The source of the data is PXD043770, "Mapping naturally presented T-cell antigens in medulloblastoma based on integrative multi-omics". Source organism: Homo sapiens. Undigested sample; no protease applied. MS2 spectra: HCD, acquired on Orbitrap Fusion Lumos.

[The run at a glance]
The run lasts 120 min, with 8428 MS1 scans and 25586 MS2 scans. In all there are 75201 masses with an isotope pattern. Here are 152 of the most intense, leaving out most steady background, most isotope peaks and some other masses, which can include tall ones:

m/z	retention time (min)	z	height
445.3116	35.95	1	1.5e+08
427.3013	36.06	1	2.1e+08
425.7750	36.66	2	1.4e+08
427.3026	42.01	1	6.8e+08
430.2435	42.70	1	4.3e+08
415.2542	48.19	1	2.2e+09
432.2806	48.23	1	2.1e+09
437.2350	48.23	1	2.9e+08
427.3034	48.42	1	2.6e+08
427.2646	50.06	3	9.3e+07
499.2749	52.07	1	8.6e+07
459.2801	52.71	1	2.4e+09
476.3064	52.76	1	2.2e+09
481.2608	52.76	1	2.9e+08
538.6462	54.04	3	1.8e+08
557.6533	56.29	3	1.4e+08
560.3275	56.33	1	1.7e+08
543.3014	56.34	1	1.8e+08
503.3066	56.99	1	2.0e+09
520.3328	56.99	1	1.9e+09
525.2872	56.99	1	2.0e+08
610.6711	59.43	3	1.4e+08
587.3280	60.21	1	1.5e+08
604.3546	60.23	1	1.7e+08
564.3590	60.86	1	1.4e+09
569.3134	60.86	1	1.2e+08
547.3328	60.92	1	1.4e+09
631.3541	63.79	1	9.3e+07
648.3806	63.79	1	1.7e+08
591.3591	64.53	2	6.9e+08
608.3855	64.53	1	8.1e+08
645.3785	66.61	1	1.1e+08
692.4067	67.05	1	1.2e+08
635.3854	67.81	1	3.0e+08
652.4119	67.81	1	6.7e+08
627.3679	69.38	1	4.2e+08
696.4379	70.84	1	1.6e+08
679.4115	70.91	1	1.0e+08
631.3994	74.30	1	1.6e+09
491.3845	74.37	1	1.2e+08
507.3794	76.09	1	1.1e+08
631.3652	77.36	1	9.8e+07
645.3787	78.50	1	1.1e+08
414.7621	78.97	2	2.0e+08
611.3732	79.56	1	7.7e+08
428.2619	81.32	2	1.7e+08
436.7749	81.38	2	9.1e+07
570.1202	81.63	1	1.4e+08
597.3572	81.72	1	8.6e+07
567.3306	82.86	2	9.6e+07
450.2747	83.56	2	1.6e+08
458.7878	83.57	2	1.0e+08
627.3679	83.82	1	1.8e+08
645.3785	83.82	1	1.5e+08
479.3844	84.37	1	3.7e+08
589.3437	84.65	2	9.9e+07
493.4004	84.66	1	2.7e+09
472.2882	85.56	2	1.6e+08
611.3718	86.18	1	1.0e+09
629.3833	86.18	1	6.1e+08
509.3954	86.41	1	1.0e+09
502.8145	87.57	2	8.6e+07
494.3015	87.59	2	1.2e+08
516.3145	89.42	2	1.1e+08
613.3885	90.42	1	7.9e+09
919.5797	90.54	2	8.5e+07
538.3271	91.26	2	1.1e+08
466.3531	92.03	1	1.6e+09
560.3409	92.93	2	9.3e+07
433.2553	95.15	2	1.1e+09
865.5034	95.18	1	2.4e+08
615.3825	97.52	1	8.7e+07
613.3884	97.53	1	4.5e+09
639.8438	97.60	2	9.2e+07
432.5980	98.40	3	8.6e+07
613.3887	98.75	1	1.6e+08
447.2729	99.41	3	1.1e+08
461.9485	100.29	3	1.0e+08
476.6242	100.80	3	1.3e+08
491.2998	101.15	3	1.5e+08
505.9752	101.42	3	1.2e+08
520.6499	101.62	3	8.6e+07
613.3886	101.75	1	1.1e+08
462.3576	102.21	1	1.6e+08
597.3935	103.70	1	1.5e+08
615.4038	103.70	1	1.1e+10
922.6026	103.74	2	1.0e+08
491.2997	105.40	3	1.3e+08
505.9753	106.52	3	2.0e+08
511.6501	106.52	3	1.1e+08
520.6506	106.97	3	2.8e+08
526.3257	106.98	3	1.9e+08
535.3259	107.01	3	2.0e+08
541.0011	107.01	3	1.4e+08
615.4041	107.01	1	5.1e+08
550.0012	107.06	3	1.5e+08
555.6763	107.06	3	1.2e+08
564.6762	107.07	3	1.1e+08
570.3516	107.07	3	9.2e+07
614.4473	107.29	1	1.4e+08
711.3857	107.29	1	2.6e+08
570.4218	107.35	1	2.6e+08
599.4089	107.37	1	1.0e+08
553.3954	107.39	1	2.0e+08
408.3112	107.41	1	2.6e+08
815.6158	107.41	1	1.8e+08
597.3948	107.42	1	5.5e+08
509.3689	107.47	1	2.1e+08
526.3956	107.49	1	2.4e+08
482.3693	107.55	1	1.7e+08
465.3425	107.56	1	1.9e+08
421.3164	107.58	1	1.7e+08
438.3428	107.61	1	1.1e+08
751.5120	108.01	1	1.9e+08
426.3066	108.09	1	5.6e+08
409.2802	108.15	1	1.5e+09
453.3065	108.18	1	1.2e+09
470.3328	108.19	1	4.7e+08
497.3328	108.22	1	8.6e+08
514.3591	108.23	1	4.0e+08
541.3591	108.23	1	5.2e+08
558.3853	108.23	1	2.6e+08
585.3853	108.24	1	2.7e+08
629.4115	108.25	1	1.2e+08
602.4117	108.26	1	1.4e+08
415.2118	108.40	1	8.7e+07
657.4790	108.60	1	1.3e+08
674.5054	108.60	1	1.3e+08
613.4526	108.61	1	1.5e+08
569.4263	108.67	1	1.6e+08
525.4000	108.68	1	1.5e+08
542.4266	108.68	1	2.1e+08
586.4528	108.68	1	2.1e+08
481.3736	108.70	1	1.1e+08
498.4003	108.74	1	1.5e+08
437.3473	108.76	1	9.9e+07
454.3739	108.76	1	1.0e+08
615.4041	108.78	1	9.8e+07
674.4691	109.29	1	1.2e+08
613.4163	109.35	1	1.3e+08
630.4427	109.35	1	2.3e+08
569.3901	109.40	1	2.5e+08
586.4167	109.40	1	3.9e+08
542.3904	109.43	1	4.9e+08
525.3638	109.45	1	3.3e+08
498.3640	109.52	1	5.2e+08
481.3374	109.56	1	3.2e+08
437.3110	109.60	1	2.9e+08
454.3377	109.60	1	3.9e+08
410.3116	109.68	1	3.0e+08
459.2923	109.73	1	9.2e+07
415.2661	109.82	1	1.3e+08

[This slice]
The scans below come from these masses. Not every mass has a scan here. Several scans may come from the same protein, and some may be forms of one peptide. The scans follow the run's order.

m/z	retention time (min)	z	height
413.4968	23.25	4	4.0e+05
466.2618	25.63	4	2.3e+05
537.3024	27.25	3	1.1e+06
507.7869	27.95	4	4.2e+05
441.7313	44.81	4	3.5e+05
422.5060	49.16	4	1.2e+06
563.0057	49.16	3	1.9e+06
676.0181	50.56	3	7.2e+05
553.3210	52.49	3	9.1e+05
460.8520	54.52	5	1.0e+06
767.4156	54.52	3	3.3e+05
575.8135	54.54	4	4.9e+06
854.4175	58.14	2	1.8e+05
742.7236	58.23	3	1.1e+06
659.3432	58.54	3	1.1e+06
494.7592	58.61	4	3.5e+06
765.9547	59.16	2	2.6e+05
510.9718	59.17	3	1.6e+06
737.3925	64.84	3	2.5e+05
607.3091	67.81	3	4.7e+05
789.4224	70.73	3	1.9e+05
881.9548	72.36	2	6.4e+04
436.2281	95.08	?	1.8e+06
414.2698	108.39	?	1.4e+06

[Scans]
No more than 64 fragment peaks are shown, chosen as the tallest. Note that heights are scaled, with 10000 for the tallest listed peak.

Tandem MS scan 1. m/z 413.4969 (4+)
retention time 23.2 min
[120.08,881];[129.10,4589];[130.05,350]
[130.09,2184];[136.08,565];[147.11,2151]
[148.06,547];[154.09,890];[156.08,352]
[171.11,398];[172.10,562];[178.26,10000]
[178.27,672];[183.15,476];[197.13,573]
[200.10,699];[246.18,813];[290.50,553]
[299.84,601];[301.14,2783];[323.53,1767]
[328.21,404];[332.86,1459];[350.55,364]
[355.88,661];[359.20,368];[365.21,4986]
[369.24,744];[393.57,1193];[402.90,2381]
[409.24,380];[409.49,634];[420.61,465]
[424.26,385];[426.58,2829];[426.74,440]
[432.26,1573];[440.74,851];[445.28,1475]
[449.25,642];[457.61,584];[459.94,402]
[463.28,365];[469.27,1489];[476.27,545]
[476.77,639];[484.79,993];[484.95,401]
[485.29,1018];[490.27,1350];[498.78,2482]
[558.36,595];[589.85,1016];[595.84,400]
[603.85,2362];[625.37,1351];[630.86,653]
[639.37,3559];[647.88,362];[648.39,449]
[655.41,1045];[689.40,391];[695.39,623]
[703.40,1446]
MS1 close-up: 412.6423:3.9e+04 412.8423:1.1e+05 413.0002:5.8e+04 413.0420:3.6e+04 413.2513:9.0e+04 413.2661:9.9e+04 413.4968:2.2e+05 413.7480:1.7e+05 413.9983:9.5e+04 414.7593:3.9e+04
First choice: RRHGRAYVPIAQVK
Estimated confidence: high, 99%
Not ruled out: none close
Matched peaks: y1 +K = 147.11 | y2 +V = 246.18 | y4 +AQ = 445.28 | y5 +I = 558.36 | y6 +P = 655.41 | y6^2+ = 328.21 | b7^2+ = 449.25 | b7^3+ = 299.84 | b8^2+ +V = 498.78 | b8^3+ = 332.86 | b9^3+ +P = 365.21 | b10^2+ +I = 603.85 | b10^3+ = 402.90 | b11^2+ +A = 639.37 | b11^3+ = 426.58 | b12^2+ +Q = 703.40 | b12^3+ = 469.27 | y1-H2O = 129.10 | y1-NH3 = 130.09 | b3-H2O = 432.26 | b6-NH3^2+ = 359.20 | b7-NH3^2+ = 440.74 | b11-NH3^2+ = 630.86 | parent-NH3^4+ = 409.24 | int VP = 197.13 | int AQ = 200.10 | immonium Y = 136.08 | parent-NH3^4+ M+1 = 409.49

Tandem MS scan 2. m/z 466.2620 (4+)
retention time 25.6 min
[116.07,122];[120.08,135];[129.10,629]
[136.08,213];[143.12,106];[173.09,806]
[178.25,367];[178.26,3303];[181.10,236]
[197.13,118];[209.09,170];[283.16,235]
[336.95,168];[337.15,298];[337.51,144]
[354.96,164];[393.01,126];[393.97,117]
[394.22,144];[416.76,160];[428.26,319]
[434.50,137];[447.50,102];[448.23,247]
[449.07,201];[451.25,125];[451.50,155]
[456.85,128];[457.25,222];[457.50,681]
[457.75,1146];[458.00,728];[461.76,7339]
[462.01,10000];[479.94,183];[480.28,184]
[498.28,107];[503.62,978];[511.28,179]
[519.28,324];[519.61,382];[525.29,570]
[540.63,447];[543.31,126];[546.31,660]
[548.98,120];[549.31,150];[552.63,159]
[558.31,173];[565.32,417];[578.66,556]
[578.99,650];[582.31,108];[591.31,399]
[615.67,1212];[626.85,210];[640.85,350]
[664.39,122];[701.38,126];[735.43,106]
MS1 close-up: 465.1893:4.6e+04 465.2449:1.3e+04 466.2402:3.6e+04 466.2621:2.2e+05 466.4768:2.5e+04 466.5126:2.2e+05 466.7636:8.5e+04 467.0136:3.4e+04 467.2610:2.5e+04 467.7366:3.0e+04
First choice: QPQARYQRVAVHRVPG
Estimated confidence: high, 99%
Not ruled out: none close
Matched peaks: y2 +PG = 173.09 | y4 +RV = 428.26 | y5 +H = 565.32 | y5^2+ = 283.16 | y6 +V = 664.39 | y7 +A = 735.43 | y12^3+ = 479.94 | y13^3+ +A = 503.62 | y14^3+ +Q = 546.31 | y15^3+ +P = 578.66 | b2-NH3 = 209.09 | b3-NH3 = 337.15 | b10-NH3^2+ = 591.31 | b11-NH3^2+ = 640.85 | parent-H2O^4+ = 461.76 | parent-NH3^4+ = 462.01 | int VP = 197.13 | int RYQ = 448.23 | immonium Y = 136.08 | y12^3+ M+1 = 480.28 | y15^3+ M+1 = 578.99

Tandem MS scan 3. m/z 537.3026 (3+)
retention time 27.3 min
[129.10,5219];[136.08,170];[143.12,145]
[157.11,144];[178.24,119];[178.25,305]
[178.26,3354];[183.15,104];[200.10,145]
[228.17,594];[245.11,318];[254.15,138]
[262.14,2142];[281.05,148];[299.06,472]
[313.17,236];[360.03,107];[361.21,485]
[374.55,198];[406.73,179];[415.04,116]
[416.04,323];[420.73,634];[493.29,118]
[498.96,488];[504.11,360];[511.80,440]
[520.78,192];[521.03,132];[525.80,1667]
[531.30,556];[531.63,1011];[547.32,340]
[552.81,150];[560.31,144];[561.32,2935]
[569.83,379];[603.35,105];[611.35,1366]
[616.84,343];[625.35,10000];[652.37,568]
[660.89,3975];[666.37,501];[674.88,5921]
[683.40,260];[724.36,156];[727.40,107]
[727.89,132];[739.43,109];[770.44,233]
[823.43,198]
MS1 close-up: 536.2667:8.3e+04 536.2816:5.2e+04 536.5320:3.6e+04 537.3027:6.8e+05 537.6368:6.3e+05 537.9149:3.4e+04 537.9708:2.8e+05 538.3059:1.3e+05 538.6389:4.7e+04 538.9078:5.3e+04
First choice: RHGRAYVPIAQVKD
Estimated confidence: high, 99%
Not ruled out: none close
Matched peaks: y2 +KD = 262.14 | y3 +V = 361.21 | y5 +AQ = 560.31 | y7 +PI = 770.44 | y13^2+ = 727.40 | b4^2+ = 254.15 | b7^2+ +AYV = 420.73 | b9^2+ +PI = 525.80 | b10^2+ +A = 561.32 | b11^2+ +Q = 625.35 | b12^2+ +V = 674.88 | y2-NH3 = 245.11 | b6-NH3 = 724.36 | b7-NH3 = 823.43 | b10-NH3^2+ = 552.81 | b11-NH3^2+ = 616.84 | b12-NH3^2+ = 666.37 | parent-H2O^3+ = 531.30 | parent-NH3^3+ = 531.63 | int AQ = 200.10 | int VK = 228.17 | immonium Y = 136.08 | y13^2+ M+1 = 727.89

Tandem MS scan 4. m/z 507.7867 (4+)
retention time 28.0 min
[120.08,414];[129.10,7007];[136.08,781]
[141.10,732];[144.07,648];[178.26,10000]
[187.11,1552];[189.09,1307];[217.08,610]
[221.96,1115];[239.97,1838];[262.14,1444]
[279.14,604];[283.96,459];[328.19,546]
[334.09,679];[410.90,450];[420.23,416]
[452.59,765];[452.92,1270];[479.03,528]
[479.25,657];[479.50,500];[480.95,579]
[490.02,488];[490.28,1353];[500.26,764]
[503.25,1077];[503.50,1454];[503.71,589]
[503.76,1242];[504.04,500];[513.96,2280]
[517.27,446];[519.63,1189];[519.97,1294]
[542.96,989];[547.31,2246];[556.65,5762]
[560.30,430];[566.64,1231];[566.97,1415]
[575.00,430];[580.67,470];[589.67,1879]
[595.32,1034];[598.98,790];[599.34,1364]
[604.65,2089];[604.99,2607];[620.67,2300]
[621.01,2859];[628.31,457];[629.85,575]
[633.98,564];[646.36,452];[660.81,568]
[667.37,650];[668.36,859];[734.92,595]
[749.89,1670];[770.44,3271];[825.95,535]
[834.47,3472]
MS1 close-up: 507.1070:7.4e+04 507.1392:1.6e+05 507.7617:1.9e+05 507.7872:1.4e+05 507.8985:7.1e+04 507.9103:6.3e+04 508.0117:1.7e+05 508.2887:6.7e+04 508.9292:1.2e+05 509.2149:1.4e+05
Relative to scan 3, this peptide measures about 418.23 Da heavier. Recurring here: scan 3's y2, y5 and y7. Moved by the same mass, divided by the ion's charge: that scan's b7^2+ to 629.85 (b10^2+ here), b9^2+ to 734.92 (b12^2+ here), b11^2+ to 834.47 (b14^2+ here).
First choice: VYRRHGRAYVPIAQVKD
Estimated confidence: fairly high, 90%
Not ruled out: none close
Matched peaks: y2 +KD = 262.14 | y5 +AQV = 560.30 | y7 +PI = 770.44 | b10^2+ = 629.85 | b10^3+ = 420.23 | b11^3+ +P = 452.59 | b12^2+ +I = 734.92 | b12^3+ = 490.28 | b13^3+ +A = 513.96 | b14^2+ +Q = 834.47 | b14^3+ = 556.65 | b15^3+ +V = 589.67 | y6-H2O^2+ = 328.19 | b14-NH3^2+ = 825.95 | immonium Y = 136.08

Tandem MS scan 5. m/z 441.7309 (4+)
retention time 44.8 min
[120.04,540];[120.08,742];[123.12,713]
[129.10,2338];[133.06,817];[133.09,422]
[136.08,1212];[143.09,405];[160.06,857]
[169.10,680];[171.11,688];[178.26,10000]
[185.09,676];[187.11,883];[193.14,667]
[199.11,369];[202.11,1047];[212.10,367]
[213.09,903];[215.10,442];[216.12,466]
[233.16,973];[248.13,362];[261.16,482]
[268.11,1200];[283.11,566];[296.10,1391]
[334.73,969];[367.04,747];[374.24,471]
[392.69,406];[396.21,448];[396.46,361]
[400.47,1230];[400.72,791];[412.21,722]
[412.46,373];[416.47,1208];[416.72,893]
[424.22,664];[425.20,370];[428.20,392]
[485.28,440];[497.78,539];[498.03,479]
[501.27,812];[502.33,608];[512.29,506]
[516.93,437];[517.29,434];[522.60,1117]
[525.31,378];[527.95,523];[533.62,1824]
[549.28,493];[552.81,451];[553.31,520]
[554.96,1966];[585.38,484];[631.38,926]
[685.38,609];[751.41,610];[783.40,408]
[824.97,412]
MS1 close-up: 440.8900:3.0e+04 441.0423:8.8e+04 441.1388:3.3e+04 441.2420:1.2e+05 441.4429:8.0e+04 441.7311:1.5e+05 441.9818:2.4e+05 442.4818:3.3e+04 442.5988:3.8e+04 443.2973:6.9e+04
First choice: none found

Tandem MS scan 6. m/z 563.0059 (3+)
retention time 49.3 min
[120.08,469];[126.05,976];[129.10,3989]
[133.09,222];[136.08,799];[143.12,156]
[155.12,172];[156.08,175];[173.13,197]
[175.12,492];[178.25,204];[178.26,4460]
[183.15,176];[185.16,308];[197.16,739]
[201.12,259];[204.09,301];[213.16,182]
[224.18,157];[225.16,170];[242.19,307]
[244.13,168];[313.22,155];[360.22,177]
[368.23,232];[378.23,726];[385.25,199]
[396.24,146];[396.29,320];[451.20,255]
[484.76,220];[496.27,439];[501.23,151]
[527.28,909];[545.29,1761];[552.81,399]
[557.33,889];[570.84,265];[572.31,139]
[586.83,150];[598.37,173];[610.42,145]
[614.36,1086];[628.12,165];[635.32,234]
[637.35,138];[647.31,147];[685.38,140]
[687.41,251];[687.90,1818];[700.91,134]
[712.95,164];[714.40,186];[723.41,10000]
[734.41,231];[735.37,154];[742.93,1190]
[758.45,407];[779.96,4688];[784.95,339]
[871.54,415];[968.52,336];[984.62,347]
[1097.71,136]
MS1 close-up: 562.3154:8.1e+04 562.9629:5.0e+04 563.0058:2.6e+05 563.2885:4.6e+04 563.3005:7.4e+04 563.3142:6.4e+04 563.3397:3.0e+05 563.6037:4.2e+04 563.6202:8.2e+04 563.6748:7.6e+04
First choice: KIAFSATRTINVPLR
Estimated confidence: high, 99%
Not ruled out: none close
Matched peaks: y1 +R = 175.12 | y3 +PL = 385.25 | y5 +NV = 598.37 | y10^2+ = 570.84 | y11^2+ +S = 614.36 | y12^2+ +F = 687.90 | y13^2+ +A = 723.41 | y14^2+ +I = 779.96 | b2 +KI = 242.19 | b3 +A = 313.22 | y3-NH3 = 368.23 | y13-H2O^2+ = 714.40 | b2-H2O = 224.18 | b2-NH3 = 225.16 | parent-NH3^3+ = 557.33 | immonium F = 120.08

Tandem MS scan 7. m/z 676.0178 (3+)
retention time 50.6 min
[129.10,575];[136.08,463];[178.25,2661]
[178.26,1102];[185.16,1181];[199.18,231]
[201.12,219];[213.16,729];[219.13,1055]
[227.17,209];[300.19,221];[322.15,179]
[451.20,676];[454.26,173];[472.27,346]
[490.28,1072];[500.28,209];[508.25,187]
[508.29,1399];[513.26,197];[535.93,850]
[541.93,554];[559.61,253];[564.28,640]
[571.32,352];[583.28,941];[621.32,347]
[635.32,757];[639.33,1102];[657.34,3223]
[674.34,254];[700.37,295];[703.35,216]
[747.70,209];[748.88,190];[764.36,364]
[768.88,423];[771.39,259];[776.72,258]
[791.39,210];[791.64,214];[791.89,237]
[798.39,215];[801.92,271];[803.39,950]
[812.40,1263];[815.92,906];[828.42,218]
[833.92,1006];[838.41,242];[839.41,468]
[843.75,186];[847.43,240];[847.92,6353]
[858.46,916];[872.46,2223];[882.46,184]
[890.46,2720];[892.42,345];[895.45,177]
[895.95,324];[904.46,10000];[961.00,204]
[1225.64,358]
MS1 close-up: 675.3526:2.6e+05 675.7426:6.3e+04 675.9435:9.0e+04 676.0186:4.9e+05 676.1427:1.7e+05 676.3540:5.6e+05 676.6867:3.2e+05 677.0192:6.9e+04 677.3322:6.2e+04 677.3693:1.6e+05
First choice: VPDRDPASPLRM[+15.9949]ANSALIS
Estimated confidence: fairly high, 90%
Not ruled out: none close
Matched peaks: y2 +IS = 219.13 | b5 = 583.28 | b8 +PAS = 838.41 | b14^2+ = 768.88 | b15^2+ +S = 812.40 | b16^2+ +A = 847.92 | b17^2+ +L = 904.46 | b18^2+ +I = 961.00 | y2-H2O = 201.12 | y15-NH3^2+ = 771.39 | b13-NH3^2+ = 703.35 | b15-H2O^2+ = 803.39 | b16-NH3^2+ = 839.41 | b17-H2O^2+ = 895.45 | b17-NH3^2+ = 895.95 | int LI-CO = 199.18 | int LI = 227.17

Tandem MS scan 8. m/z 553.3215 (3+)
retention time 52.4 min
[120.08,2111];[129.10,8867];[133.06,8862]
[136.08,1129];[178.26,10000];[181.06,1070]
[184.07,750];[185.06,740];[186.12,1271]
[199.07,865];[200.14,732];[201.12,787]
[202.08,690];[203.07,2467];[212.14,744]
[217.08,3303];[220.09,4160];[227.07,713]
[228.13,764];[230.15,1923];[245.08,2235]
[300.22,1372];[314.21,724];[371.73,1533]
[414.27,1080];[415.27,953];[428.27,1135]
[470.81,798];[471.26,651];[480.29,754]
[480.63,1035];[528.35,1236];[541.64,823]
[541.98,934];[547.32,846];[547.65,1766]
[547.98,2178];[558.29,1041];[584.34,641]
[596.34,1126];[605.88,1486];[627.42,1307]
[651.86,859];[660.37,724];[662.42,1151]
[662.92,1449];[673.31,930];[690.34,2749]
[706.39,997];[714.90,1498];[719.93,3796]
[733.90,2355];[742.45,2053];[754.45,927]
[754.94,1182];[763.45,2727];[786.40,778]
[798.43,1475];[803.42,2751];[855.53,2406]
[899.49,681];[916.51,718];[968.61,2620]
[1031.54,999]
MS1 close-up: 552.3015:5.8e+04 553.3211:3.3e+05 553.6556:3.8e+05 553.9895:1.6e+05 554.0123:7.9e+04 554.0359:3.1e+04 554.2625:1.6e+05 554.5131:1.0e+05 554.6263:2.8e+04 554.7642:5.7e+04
First choice: TKGKIVDLLKNLDSN
Estimated confidence: high, 99%
Not ruled out: none close
Matched peaks: y1 +N = 133.06 | y2 +S = 220.09 | y6 = 690.34 | y7 +L = 803.42 | y8 +L = 916.51 | y9 +D = 1031.54 | y13^2+ = 714.90 | b2 +TK = 230.15 | b4 +GK = 415.27 | b5 +I = 528.35 | b6 +V = 627.42 | b6^2+ = 314.21 | b7 +D = 742.45 | b7^2+ = 371.73 | b8 +L = 855.53 | b8^2+ = 428.27 | b9 +L = 968.61 | b11^2+ +KN = 605.88 | b12^2+ +L = 662.42 | b13^2+ +D = 719.93 | b14^2+ +S = 763.45 | y2-H2O = 202.08 | y2-NH3 = 203.07 | y6-NH3 = 673.31 | y7-NH3 = 786.40 | y8-NH3 = 899.49 | y13-NH3^2+ = 706.39 | b2-H2O = 212.14 | b14-H2O^2+ = 754.45 | b14-NH3^2+ = 754.94 | parent-H2O^3+ = 547.32 | parent-NH3^3+ = 547.65 | int KG = 186.12 | int NL-CO = 200.14 | int NL = 228.13 | int KNLD = 471.26 | parent-NH3^3+ M+1 = 547.98 | b12^2+ M+1 = 662.92

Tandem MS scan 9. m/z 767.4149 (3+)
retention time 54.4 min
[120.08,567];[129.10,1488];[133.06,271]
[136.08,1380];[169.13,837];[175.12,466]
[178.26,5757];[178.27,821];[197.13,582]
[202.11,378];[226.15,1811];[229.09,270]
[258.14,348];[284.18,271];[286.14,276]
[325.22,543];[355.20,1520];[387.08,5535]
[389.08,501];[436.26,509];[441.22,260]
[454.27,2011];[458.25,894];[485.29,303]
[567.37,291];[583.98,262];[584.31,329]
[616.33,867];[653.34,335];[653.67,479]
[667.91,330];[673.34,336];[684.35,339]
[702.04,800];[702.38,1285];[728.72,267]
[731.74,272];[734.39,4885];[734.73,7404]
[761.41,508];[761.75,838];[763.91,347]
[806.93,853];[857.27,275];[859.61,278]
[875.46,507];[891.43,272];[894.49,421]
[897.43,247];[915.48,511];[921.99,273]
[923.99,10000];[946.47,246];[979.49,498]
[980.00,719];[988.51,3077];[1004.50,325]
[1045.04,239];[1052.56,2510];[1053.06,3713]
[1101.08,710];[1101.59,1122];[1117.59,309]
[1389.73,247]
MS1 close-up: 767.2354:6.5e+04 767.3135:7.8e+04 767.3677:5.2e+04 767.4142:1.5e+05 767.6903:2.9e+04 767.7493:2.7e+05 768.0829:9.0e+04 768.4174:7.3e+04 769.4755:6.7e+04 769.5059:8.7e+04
First choice: VPKEPHSFQSRLPLPEPWR
Estimated confidence: high, 99%
Not ruled out: none close
Matched peaks: y1 +R = 175.12 | y3 +PW = 458.25 | y5 +PE = 684.35 | y13^2+ = 806.93 | y14^2+ +H = 875.46 | y15^2+ +P = 923.99 | y16^2+ +E = 988.51 | y17^2+ +K = 1052.56 | y17^3+ = 702.04 | y18^2+ +P = 1101.08 | y18^3+ = 734.39 | b2 +VP = 197.13 | b3 +K = 325.22 | b4 +E = 454.27 | b16^2+ = 921.99 | y3-NH3 = 441.22 | y16-H2O^2+ = 979.49 | y16-NH3^2+ = 980.00 | b4-H2O = 436.26 | b12-NH3 = 1389.73 | a2 = 169.13 | parent-H2O^3+ = 761.41 | parent-NH3^3+ = 761.75 | int PKE = 355.20 | int QSRL = 485.29 | immonium F = 120.08 | y17^3+ M+1 = 702.38 | y18^3+ M+1 = 734.73 | y17^2+ M+1 = 1053.06 | y18^2+ M+1 = 1101.59

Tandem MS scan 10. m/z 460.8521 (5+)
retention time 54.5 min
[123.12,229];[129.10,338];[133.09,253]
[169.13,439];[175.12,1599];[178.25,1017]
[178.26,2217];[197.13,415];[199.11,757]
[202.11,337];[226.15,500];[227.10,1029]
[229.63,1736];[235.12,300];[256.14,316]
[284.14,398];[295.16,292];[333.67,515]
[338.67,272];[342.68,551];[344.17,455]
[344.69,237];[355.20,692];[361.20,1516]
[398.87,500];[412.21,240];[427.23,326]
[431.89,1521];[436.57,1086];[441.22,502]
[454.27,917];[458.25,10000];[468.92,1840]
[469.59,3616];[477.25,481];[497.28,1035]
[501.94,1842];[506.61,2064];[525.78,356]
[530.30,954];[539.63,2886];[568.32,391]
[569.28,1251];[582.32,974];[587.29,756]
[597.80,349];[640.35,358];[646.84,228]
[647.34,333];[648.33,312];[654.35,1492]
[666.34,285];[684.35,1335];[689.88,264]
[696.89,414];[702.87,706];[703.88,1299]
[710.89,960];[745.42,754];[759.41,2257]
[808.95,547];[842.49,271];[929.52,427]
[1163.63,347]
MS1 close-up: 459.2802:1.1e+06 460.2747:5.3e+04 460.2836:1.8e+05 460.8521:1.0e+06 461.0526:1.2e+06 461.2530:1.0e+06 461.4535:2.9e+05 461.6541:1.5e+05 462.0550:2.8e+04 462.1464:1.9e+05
Same neutral mass as scan 9, in a different charge state and at about the same time. Recurring here: scan 9's b2, b4, y1, y3 and y5.
First choice: VPKEPHSFQSRLPLPEPWR
Estimated confidence: high, 99%
Not ruled out: none close
Matched peaks: y1 +R = 175.12 | y2 +W = 361.20 | y3 +P = 458.25 | y3^2+ = 229.63 | y4 +E = 587.29 | y5 +P = 684.35 | y5^2+ = 342.68 | y11^2+ = 689.88 | b2 +VP = 197.13 | b4 +KE = 454.27 | b6^2+ +PH = 344.69 | b9^2+ +SFQ = 525.78 | b10^2+ +S = 569.28 | b11^2+ +R = 647.34 | b11^3+ = 431.89 | b12^2+ +L = 703.88 | b12^3+ = 469.59 | b13^3+ +P = 501.94 | b14^2+ +L = 808.95 | b14^3+ = 539.63 | y2-NH3 = 344.17 | y3-NH3 = 441.22 | y5-H2O = 666.34 | y5-H2O^2+ = 333.67 | a2 = 169.13 | int EP-CO = 199.11 | int PK = 226.15 | int EP = 227.10 | int PH = 235.12 | int PW-CO = 256.14 | int PW = 284.14 | int PKE = 355.20

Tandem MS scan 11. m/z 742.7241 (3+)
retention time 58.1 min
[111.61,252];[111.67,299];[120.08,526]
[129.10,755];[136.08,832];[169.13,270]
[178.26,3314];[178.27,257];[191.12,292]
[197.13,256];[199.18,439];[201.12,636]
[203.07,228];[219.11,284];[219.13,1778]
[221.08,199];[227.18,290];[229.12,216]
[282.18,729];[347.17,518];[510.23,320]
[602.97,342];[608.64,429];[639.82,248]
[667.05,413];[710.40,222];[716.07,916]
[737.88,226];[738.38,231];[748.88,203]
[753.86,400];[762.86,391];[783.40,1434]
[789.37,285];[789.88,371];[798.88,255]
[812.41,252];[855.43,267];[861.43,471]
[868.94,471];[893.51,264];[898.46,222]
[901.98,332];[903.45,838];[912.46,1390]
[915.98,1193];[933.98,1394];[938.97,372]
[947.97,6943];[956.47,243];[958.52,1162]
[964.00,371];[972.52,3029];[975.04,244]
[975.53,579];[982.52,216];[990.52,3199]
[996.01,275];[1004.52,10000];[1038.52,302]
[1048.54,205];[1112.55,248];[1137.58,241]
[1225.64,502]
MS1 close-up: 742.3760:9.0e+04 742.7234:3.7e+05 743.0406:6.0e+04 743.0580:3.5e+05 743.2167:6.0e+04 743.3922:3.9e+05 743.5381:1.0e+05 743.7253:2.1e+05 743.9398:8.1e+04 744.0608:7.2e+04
Relative to scan 7, this peptide measures about 200.12 Da heavier. Recurring here: that scan's y2. Moved by the same mass, divided by the ion's charge: that scan's b5 to 783.40 (b7 here), b8 to 1038.52 (b10 here), b14^2+ to 868.94 (b16^2+ here), b15^2+ to 912.46 (b17^2+ here), b16^2+ to 947.97 (b18^2+ here).
First choice: ISVPDRDPASPLRM[+15.9949]ANSALIS
Estimated confidence: fairly high, 90%
Not ruled out: none close
Matched peaks: y2 +IS = 219.13 | y18^2+ = 964.00 | b2 +IS = 201.12 | b7 = 783.40 | b10 +PAS = 1038.52 | b16^2+ = 868.94 | b17^2+ +S = 912.46 | b18^2+ +A = 947.97 | b19^2+ +L = 1004.52 | b3-H2O = 282.18 | b17-H2O^2+ = 903.45 | b18-H2O^2+ = 938.97 | b19-NH3^2+ = 996.01 | int VP-CO = 169.13 | int VP = 197.13 | int LI-CO = 199.18 | int LI = 227.18

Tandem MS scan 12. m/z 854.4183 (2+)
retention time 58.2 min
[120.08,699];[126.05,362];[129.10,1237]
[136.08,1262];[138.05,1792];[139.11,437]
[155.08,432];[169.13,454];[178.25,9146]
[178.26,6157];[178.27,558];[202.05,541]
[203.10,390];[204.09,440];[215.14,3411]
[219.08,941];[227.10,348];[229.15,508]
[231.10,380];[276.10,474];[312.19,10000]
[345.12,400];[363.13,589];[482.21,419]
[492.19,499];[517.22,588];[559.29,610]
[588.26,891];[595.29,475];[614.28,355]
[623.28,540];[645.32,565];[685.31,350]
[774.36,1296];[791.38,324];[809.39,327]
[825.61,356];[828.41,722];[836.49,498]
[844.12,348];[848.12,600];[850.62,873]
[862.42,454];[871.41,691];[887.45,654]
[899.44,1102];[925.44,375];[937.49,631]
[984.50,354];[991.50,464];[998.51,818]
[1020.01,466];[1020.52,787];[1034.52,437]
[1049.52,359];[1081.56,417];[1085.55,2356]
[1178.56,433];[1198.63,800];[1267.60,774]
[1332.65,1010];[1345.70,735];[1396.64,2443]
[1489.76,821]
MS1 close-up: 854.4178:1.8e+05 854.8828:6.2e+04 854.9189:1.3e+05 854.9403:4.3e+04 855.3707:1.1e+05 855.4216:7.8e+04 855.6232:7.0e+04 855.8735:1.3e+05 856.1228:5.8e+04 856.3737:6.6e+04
First choice: AM[+15.9949]GSFLSVAKGSDEPPV
Estimated confidence: high, 99%
Not ruled out: none close
Matched peaks: y2 +PV = 215.14 | y3 +P = 312.19 | y8 = 828.41 | y9 +A = 899.44 | y10 +V = 998.51 | y11 +S = 1085.55 | y12 +L = 1198.63 | y13 +F = 1345.70 | y15 +GS = 1489.76 | b2 +AM[+15.9949] = 219.08 | b3 +G = 276.10 | b4 +S = 363.13 | b6 +FL = 623.28 | b8 +SV = 809.39 | b13 = 1267.60 | b14 +E = 1396.64 | b2-CH4SO = 155.08 | b4-H2O = 345.12 | b5-H2O = 492.19 | b6-CH4SO = 559.29 | b8-H2O = 791.38 | b14-CH4SO = 1332.65 | a6 = 595.29 | int EP = 227.10 | immonium F = 120.08

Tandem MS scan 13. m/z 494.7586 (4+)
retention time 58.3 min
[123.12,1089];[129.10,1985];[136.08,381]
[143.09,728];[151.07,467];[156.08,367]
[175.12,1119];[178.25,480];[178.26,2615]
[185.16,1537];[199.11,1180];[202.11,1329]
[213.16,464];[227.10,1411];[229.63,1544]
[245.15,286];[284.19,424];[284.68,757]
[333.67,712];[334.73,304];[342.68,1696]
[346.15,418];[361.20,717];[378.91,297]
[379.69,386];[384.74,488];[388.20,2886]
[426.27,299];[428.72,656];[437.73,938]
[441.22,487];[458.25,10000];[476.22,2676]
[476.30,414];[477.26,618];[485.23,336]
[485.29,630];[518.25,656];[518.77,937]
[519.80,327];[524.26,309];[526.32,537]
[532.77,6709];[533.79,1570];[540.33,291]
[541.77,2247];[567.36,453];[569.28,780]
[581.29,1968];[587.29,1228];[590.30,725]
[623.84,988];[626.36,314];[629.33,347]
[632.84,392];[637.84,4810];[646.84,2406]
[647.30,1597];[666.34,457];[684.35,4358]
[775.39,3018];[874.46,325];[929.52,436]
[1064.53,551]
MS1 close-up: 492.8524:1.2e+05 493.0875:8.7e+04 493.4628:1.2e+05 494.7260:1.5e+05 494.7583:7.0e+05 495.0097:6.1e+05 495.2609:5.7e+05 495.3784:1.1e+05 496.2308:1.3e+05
Compared with scan 9, this peptide measures about 324.22 Da lighter. Shared peaks include that scan's y1, y3 and y5.
First choice: EPHSFQSRLPLPEPWR
Estimated confidence: high, 99%
Not ruled out: none close
Matched peaks: y1 +R = 175.12 | y2 +W = 361.20 | y3 +P = 458.25 | y3^2+ = 229.63 | y4 +E = 587.29 | y5 +P = 684.35 | y5^2+ = 342.68 | b2 +EP = 227.10 | b8^2+ = 485.23 | b9^2+ +L = 541.77 | b10^2+ +P = 590.30 | b11^2+ +L = 646.84 | y3-NH3 = 441.22 | y4-H2O = 569.28 | y5-H2O = 666.34 | y5-H2O^2+ = 333.67 | b3-H2O = 346.15 | b8-H2O^2+ = 476.22 | b9-H2O = 1064.53 | b9-H2O^2+ = 532.77 | b10-H2O^2+ = 581.29 | b11-H2O^2+ = 637.84 | a2 = 199.11 | int QSRL = 485.29

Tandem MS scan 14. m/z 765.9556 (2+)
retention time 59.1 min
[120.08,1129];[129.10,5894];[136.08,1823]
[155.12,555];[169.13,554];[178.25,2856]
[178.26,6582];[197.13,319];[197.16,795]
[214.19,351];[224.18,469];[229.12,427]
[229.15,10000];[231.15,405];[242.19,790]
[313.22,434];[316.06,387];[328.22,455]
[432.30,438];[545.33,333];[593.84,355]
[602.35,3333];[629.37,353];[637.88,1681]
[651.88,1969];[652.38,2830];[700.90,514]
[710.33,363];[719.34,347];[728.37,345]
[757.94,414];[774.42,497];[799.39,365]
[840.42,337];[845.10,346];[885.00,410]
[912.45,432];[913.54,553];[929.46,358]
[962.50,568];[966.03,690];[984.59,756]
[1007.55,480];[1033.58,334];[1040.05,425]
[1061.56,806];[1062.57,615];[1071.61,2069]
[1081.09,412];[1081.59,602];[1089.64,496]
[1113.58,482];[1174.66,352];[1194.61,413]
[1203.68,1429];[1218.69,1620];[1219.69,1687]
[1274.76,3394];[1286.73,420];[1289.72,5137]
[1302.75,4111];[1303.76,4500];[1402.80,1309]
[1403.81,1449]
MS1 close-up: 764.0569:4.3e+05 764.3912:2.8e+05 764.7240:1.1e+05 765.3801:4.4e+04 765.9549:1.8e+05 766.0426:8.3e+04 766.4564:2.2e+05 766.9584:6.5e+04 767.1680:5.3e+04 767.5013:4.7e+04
Against scan 6, the neutral mass is about 156.10 Da lighter. Recurring here: that scan's b2 and b3. Shifted by that mass: scan 6's y3 to 229.15 (y2 here).
First choice: KIAFSATRTINVPL
Estimated confidence: high, 99%
Not ruled out: none close
Matched peaks: y2 +PL = 229.15 | y3 +V = 328.22 | y9 = 984.59 | y10 +S = 1071.61 | y11 +F = 1218.69 | y12 +A = 1289.72 | y13 +I = 1402.80 | b2 +KI = 242.19 | b3 +A = 313.22 | b10 = 1089.64 | b10^2+ = 545.33 | b11 +N = 1203.68 | b11^2+ = 602.35 | b12 +V = 1302.75 | b12^2+ = 651.88 | b2-H2O = 224.18 | b11-NH3^2+ = 593.84 | a2 = 214.19 | a12 = 1274.76 | int VP-CO = 169.13 | int VP = 197.13 | immonium F = 120.08 | b12^2+ M+1 = 652.38 | y11 M+1 = 1219.69 | b12 M+1 = 1303.76 | y13 M+1 = 1403.81

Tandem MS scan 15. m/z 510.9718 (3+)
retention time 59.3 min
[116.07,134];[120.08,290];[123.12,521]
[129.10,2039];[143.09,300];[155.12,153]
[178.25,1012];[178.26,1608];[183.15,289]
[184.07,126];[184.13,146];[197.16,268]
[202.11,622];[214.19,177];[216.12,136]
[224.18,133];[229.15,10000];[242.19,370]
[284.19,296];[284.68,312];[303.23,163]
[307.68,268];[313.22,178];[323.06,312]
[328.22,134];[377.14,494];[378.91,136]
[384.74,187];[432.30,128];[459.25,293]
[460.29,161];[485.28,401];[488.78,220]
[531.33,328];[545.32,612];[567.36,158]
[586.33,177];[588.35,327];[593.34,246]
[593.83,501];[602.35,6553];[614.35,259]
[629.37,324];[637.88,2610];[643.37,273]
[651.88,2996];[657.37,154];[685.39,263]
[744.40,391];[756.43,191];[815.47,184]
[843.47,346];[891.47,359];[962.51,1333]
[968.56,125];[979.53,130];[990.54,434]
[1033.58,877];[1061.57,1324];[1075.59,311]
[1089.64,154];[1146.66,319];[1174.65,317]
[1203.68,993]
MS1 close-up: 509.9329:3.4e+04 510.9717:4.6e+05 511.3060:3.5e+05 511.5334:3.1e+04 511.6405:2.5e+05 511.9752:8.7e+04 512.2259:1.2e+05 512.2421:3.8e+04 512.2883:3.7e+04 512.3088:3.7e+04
The same neutral mass as scan 14, at another charge and at about the same time. Recurring here: scan 14's b3, b10, b10^2+, b11, b11^2+, b12^2+, y2 and y3.
First choice: KIAFSATRTINVPL
Estimated confidence: high, 99%
Not ruled out: none close
Matched peaks: y2 +PL = 229.15 | y3 +V = 328.22 | b2 +KI = 242.19 | b3 +A = 313.22 | b4 +F = 460.29 | b9^2+ = 488.78 | b10 +I = 1089.64 | b10^2+ = 545.32 | b11 +N = 1203.68 | b11^2+ = 602.35 | b12^2+ +V = 651.88 | b2-H2O = 224.18 | b11-H2O^2+ = 593.34 | b11-NH3^2+ = 593.83 | b12-NH3^2+ = 643.37 | a2 = 214.19 | a4 = 432.30 | int RTIN = 485.28 | immonium F = 120.08

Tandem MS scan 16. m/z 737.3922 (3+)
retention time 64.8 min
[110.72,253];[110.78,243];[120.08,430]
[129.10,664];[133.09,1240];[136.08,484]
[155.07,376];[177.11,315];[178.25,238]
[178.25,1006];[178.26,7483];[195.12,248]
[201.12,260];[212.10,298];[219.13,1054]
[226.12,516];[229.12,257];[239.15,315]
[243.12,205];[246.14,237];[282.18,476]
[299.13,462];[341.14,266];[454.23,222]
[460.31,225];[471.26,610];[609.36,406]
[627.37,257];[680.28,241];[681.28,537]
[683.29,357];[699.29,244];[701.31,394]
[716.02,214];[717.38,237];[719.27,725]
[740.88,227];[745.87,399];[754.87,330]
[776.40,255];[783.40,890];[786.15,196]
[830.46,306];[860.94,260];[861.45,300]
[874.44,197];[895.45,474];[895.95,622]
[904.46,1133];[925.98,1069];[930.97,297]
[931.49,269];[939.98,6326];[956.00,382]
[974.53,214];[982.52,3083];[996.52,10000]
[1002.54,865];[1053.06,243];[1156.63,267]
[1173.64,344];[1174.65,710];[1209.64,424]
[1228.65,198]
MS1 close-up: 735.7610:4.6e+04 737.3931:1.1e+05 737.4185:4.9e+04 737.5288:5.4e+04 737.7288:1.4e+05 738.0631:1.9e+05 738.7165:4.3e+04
Compared with scan 11, this peptide measures about 16.00 Da lighter. The peaks in common include scan 11's b2, b7 and y2. Shifted by that mass, divided by the ion's charge: that scan's b16^2+ to 860.94, b17^2+ to 904.46, b18^2+ to 939.98, b19^2+ to 996.52, y18^2+ to 956.00.
First choice: ISVPDRDPASPLRMANSALIS
Estimated confidence: fairly high, 90%
Not ruled out: none close
Matched peaks: y2 +IS = 219.13 | y18^2+ = 956.00 | b2 +IS = 201.12 | b7 = 783.40 | b16^2+ = 860.94 | b17^2+ +S = 904.46 | b18^2+ +A = 939.98 | b19^2+ +L = 996.52 | b20^2+ +I = 1053.06 | b3-H2O = 282.18 | b17-H2O^2+ = 895.45 | b18-H2O^2+ = 930.97 | b16^2+ M+1 = 861.45 | b17-H2O^2+ M+1 = 895.95

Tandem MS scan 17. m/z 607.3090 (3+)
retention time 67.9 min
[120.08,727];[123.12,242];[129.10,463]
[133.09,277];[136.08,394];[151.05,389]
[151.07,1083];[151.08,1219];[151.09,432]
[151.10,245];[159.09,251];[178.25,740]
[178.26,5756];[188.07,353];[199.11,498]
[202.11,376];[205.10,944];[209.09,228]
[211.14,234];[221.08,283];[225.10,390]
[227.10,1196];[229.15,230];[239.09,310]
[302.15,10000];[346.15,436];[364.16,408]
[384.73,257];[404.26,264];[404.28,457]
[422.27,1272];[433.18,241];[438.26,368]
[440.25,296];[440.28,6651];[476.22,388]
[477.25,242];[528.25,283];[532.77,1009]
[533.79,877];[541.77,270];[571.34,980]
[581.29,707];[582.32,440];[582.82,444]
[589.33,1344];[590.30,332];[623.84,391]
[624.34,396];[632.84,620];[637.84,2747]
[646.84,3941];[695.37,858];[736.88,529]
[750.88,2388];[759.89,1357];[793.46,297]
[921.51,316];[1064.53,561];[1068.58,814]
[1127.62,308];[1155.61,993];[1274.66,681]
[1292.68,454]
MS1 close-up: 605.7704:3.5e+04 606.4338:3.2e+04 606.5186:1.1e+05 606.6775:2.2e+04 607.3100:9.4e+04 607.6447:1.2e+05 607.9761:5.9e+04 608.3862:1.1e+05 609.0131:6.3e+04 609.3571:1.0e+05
Against scan 13, the neutral mass is about 156.10 Da lighter. Recurring here: scan 13's b2, b9^2+, b10^2+ and b11^2+. Moved by the same mass: scan 13's y2 to 205.10 (y1 here), y3 to 302.15 (y2 here), y5 to 528.25 (y4 here).
First choice: EPHSFQSRLPLPEPW
Estimated confidence: high, 99%
Not ruled out: none close
Matched peaks: y1 +W = 205.10 | y2 +P = 302.15 | y4 +PE = 528.25 | b2 +EP = 227.10 | b3 +H = 364.16 | b9^2+ = 541.77 | b10^2+ +P = 590.30 | b11 +L = 1292.68 | b11^2+ = 646.84 | b12^2+ +P = 695.37 | b13^2+ +E = 759.89 | b2-H2O = 209.09 | b3-H2O = 346.15 | b4-H2O = 433.18 | b8-H2O^2+ = 476.22 | b9-H2O = 1064.53 | b9-H2O^2+ = 532.77 | b10-H2O^2+ = 581.29 | b11-H2O = 1274.66 | b11-H2O^2+ = 637.84 | b13-H2O^2+ = 750.88 | a2 = 199.11 | int LP = 211.14 | int HS = 225.10 | immonium F = 120.08 | immonium W = 159.09

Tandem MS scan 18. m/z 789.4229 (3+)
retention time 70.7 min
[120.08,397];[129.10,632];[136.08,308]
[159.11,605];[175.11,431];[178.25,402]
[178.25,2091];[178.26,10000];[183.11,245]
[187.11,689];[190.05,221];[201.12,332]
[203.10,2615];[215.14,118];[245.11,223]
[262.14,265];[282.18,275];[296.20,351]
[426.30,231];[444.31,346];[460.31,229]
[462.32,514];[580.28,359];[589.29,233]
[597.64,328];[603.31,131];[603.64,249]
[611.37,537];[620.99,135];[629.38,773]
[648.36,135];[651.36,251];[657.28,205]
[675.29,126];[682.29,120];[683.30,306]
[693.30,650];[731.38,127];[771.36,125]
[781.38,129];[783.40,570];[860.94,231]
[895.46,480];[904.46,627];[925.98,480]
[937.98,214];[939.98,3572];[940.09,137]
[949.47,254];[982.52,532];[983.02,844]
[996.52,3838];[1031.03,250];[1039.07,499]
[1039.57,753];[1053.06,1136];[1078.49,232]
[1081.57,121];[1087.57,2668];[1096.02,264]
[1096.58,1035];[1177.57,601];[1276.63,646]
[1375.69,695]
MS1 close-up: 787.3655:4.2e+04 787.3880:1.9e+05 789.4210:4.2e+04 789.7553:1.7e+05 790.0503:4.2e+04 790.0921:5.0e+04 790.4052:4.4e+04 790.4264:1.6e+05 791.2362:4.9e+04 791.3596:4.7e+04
Against scan 16, this peptide measures about 156.09 Da heavier. Shared peaks include scan 16's b2, b7, b16^2+, b17^2+, b18^2+, b19^2+ and b20^2+.
First choice: ISVPDRDPASPLRMANSALISVG
Estimated confidence: fairly high, 90%
Not ruled out: none close
Matched peaks: y2 +VG = 175.11 | y3 +S = 262.14 | b2 +IS = 201.12 | b7 = 783.40 | b16^2+ = 860.94 | b17^2+ +S = 904.46 | b18^2+ +A = 939.98 | b19^2+ +L = 996.52 | b20^2+ +I = 1053.06 | b21^2+ +S = 1096.58 | b2-H2O = 183.11 | b3-H2O = 282.18 | b17-H2O^2+ = 895.46 | b21-H2O^2+ = 1087.57

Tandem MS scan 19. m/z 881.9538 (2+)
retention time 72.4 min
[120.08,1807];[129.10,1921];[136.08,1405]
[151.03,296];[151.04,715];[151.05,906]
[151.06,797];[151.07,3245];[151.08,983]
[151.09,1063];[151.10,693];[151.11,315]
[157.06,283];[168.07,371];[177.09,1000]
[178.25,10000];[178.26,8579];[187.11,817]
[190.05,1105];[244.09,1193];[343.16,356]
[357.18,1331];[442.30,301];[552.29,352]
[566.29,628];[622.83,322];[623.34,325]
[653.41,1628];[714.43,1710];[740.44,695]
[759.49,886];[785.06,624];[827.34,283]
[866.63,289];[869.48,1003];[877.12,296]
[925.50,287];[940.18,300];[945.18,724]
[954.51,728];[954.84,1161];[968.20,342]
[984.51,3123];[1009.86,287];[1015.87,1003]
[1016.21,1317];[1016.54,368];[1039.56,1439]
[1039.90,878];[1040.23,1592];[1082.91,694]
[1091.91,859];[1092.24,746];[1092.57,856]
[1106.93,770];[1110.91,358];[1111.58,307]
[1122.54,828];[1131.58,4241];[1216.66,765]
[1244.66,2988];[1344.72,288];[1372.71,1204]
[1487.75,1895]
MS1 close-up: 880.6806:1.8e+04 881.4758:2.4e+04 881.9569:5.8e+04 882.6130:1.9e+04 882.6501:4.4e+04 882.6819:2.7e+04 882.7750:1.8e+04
First choice: ANIRVVSEDFLQDVSA
Estimated confidence: high, 99%
Not ruled out: none close
Matched peaks: y2 +SA = 177.09 | b6 = 653.41 | b7 +S = 740.44 | b8 +E = 869.48 | b9 +D = 984.51 | b10 +F = 1131.58 | b10^2+ = 566.29 | b11 +L = 1244.66 | b11^2+ = 622.83 | b12 +Q = 1372.71 | b13 +D = 1487.75 | a11 = 1216.66 | a12 = 1344.72 | int QDV = 343.16 | int LQD = 357.18 | immonium F = 120.08 | b11^2+ M+1 = 623.34

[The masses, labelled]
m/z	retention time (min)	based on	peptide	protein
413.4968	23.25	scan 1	RRHGRAYVPIAQVK	GPNMB
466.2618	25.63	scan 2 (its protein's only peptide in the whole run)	QPQARYQRVAVHRVPG	SEMA4B (rests on one peptide)
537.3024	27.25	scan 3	RHGRAYVPIAQVKD	GPNMB
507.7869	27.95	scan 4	VYRRHGRAYVPIAQVKD	GPNMB
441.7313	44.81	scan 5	not assigned	-
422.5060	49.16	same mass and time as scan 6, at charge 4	KIAFSATRTINVPLR	C1QB
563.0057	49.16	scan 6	KIAFSATRTINVPLR	C1QB
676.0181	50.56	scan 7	VPDRDPASPLRM[+15.9949]ANSALIS	GPNMB
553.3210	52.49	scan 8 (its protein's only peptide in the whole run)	TKGKIVDLLKNLDSN	SERPINA5 (rests on one peptide)
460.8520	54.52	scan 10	VPKEPHSFQSRLPLPEPWR	MYG1
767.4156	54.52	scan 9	VPKEPHSFQSRLPLPEPWR	MYG1
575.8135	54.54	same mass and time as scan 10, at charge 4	VPKEPHSFQSRLPLPEPWR	MYG1
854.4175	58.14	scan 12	AM[+15.9949]GSFLSVAKGSDEPPV	LAP3
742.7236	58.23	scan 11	ISVPDRDPASPLRM[+15.9949]ANSALIS	GPNMB
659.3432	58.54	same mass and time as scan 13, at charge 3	EPHSFQSRLPLPEPWR	MYG1
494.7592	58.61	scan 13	EPHSFQSRLPLPEPWR	MYG1
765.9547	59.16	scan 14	KIAFSATRTINVPL	C1QB
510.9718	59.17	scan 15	KIAFSATRTINVPL	C1QB
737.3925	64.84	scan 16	ISVPDRDPASPLRMANSALIS	GPNMB
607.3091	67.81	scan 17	EPHSFQSRLPLPEPW	MYG1
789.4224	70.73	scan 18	ISVPDRDPASPLRMANSALISVG	GPNMB
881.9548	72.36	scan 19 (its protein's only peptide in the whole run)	ANIRVVSEDFLQDVSA	PARP1 (rests on one peptide)
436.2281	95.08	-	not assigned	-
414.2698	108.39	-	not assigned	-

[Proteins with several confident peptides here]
- Scans 1, 3, 4, 7, 11, 16 and 18: 6 peptides of Transmembrane glycoprotein NMB (GPNMB, Q14956). These scans cover residues 212-228 and 483-505 of its 572 residues.
- Scans 6, 14 and 15: 2 peptides of Complement C1q subcomponent subunit B (C1QB, P02746). These scans cover residues 121-135 of its 253 residues.
- Scans 9, 10, 13 and 17: 3 peptides of MYG1 exonuclease (MYG1, Q9HB07). These scans cover residues 306-324 of its 376 residues.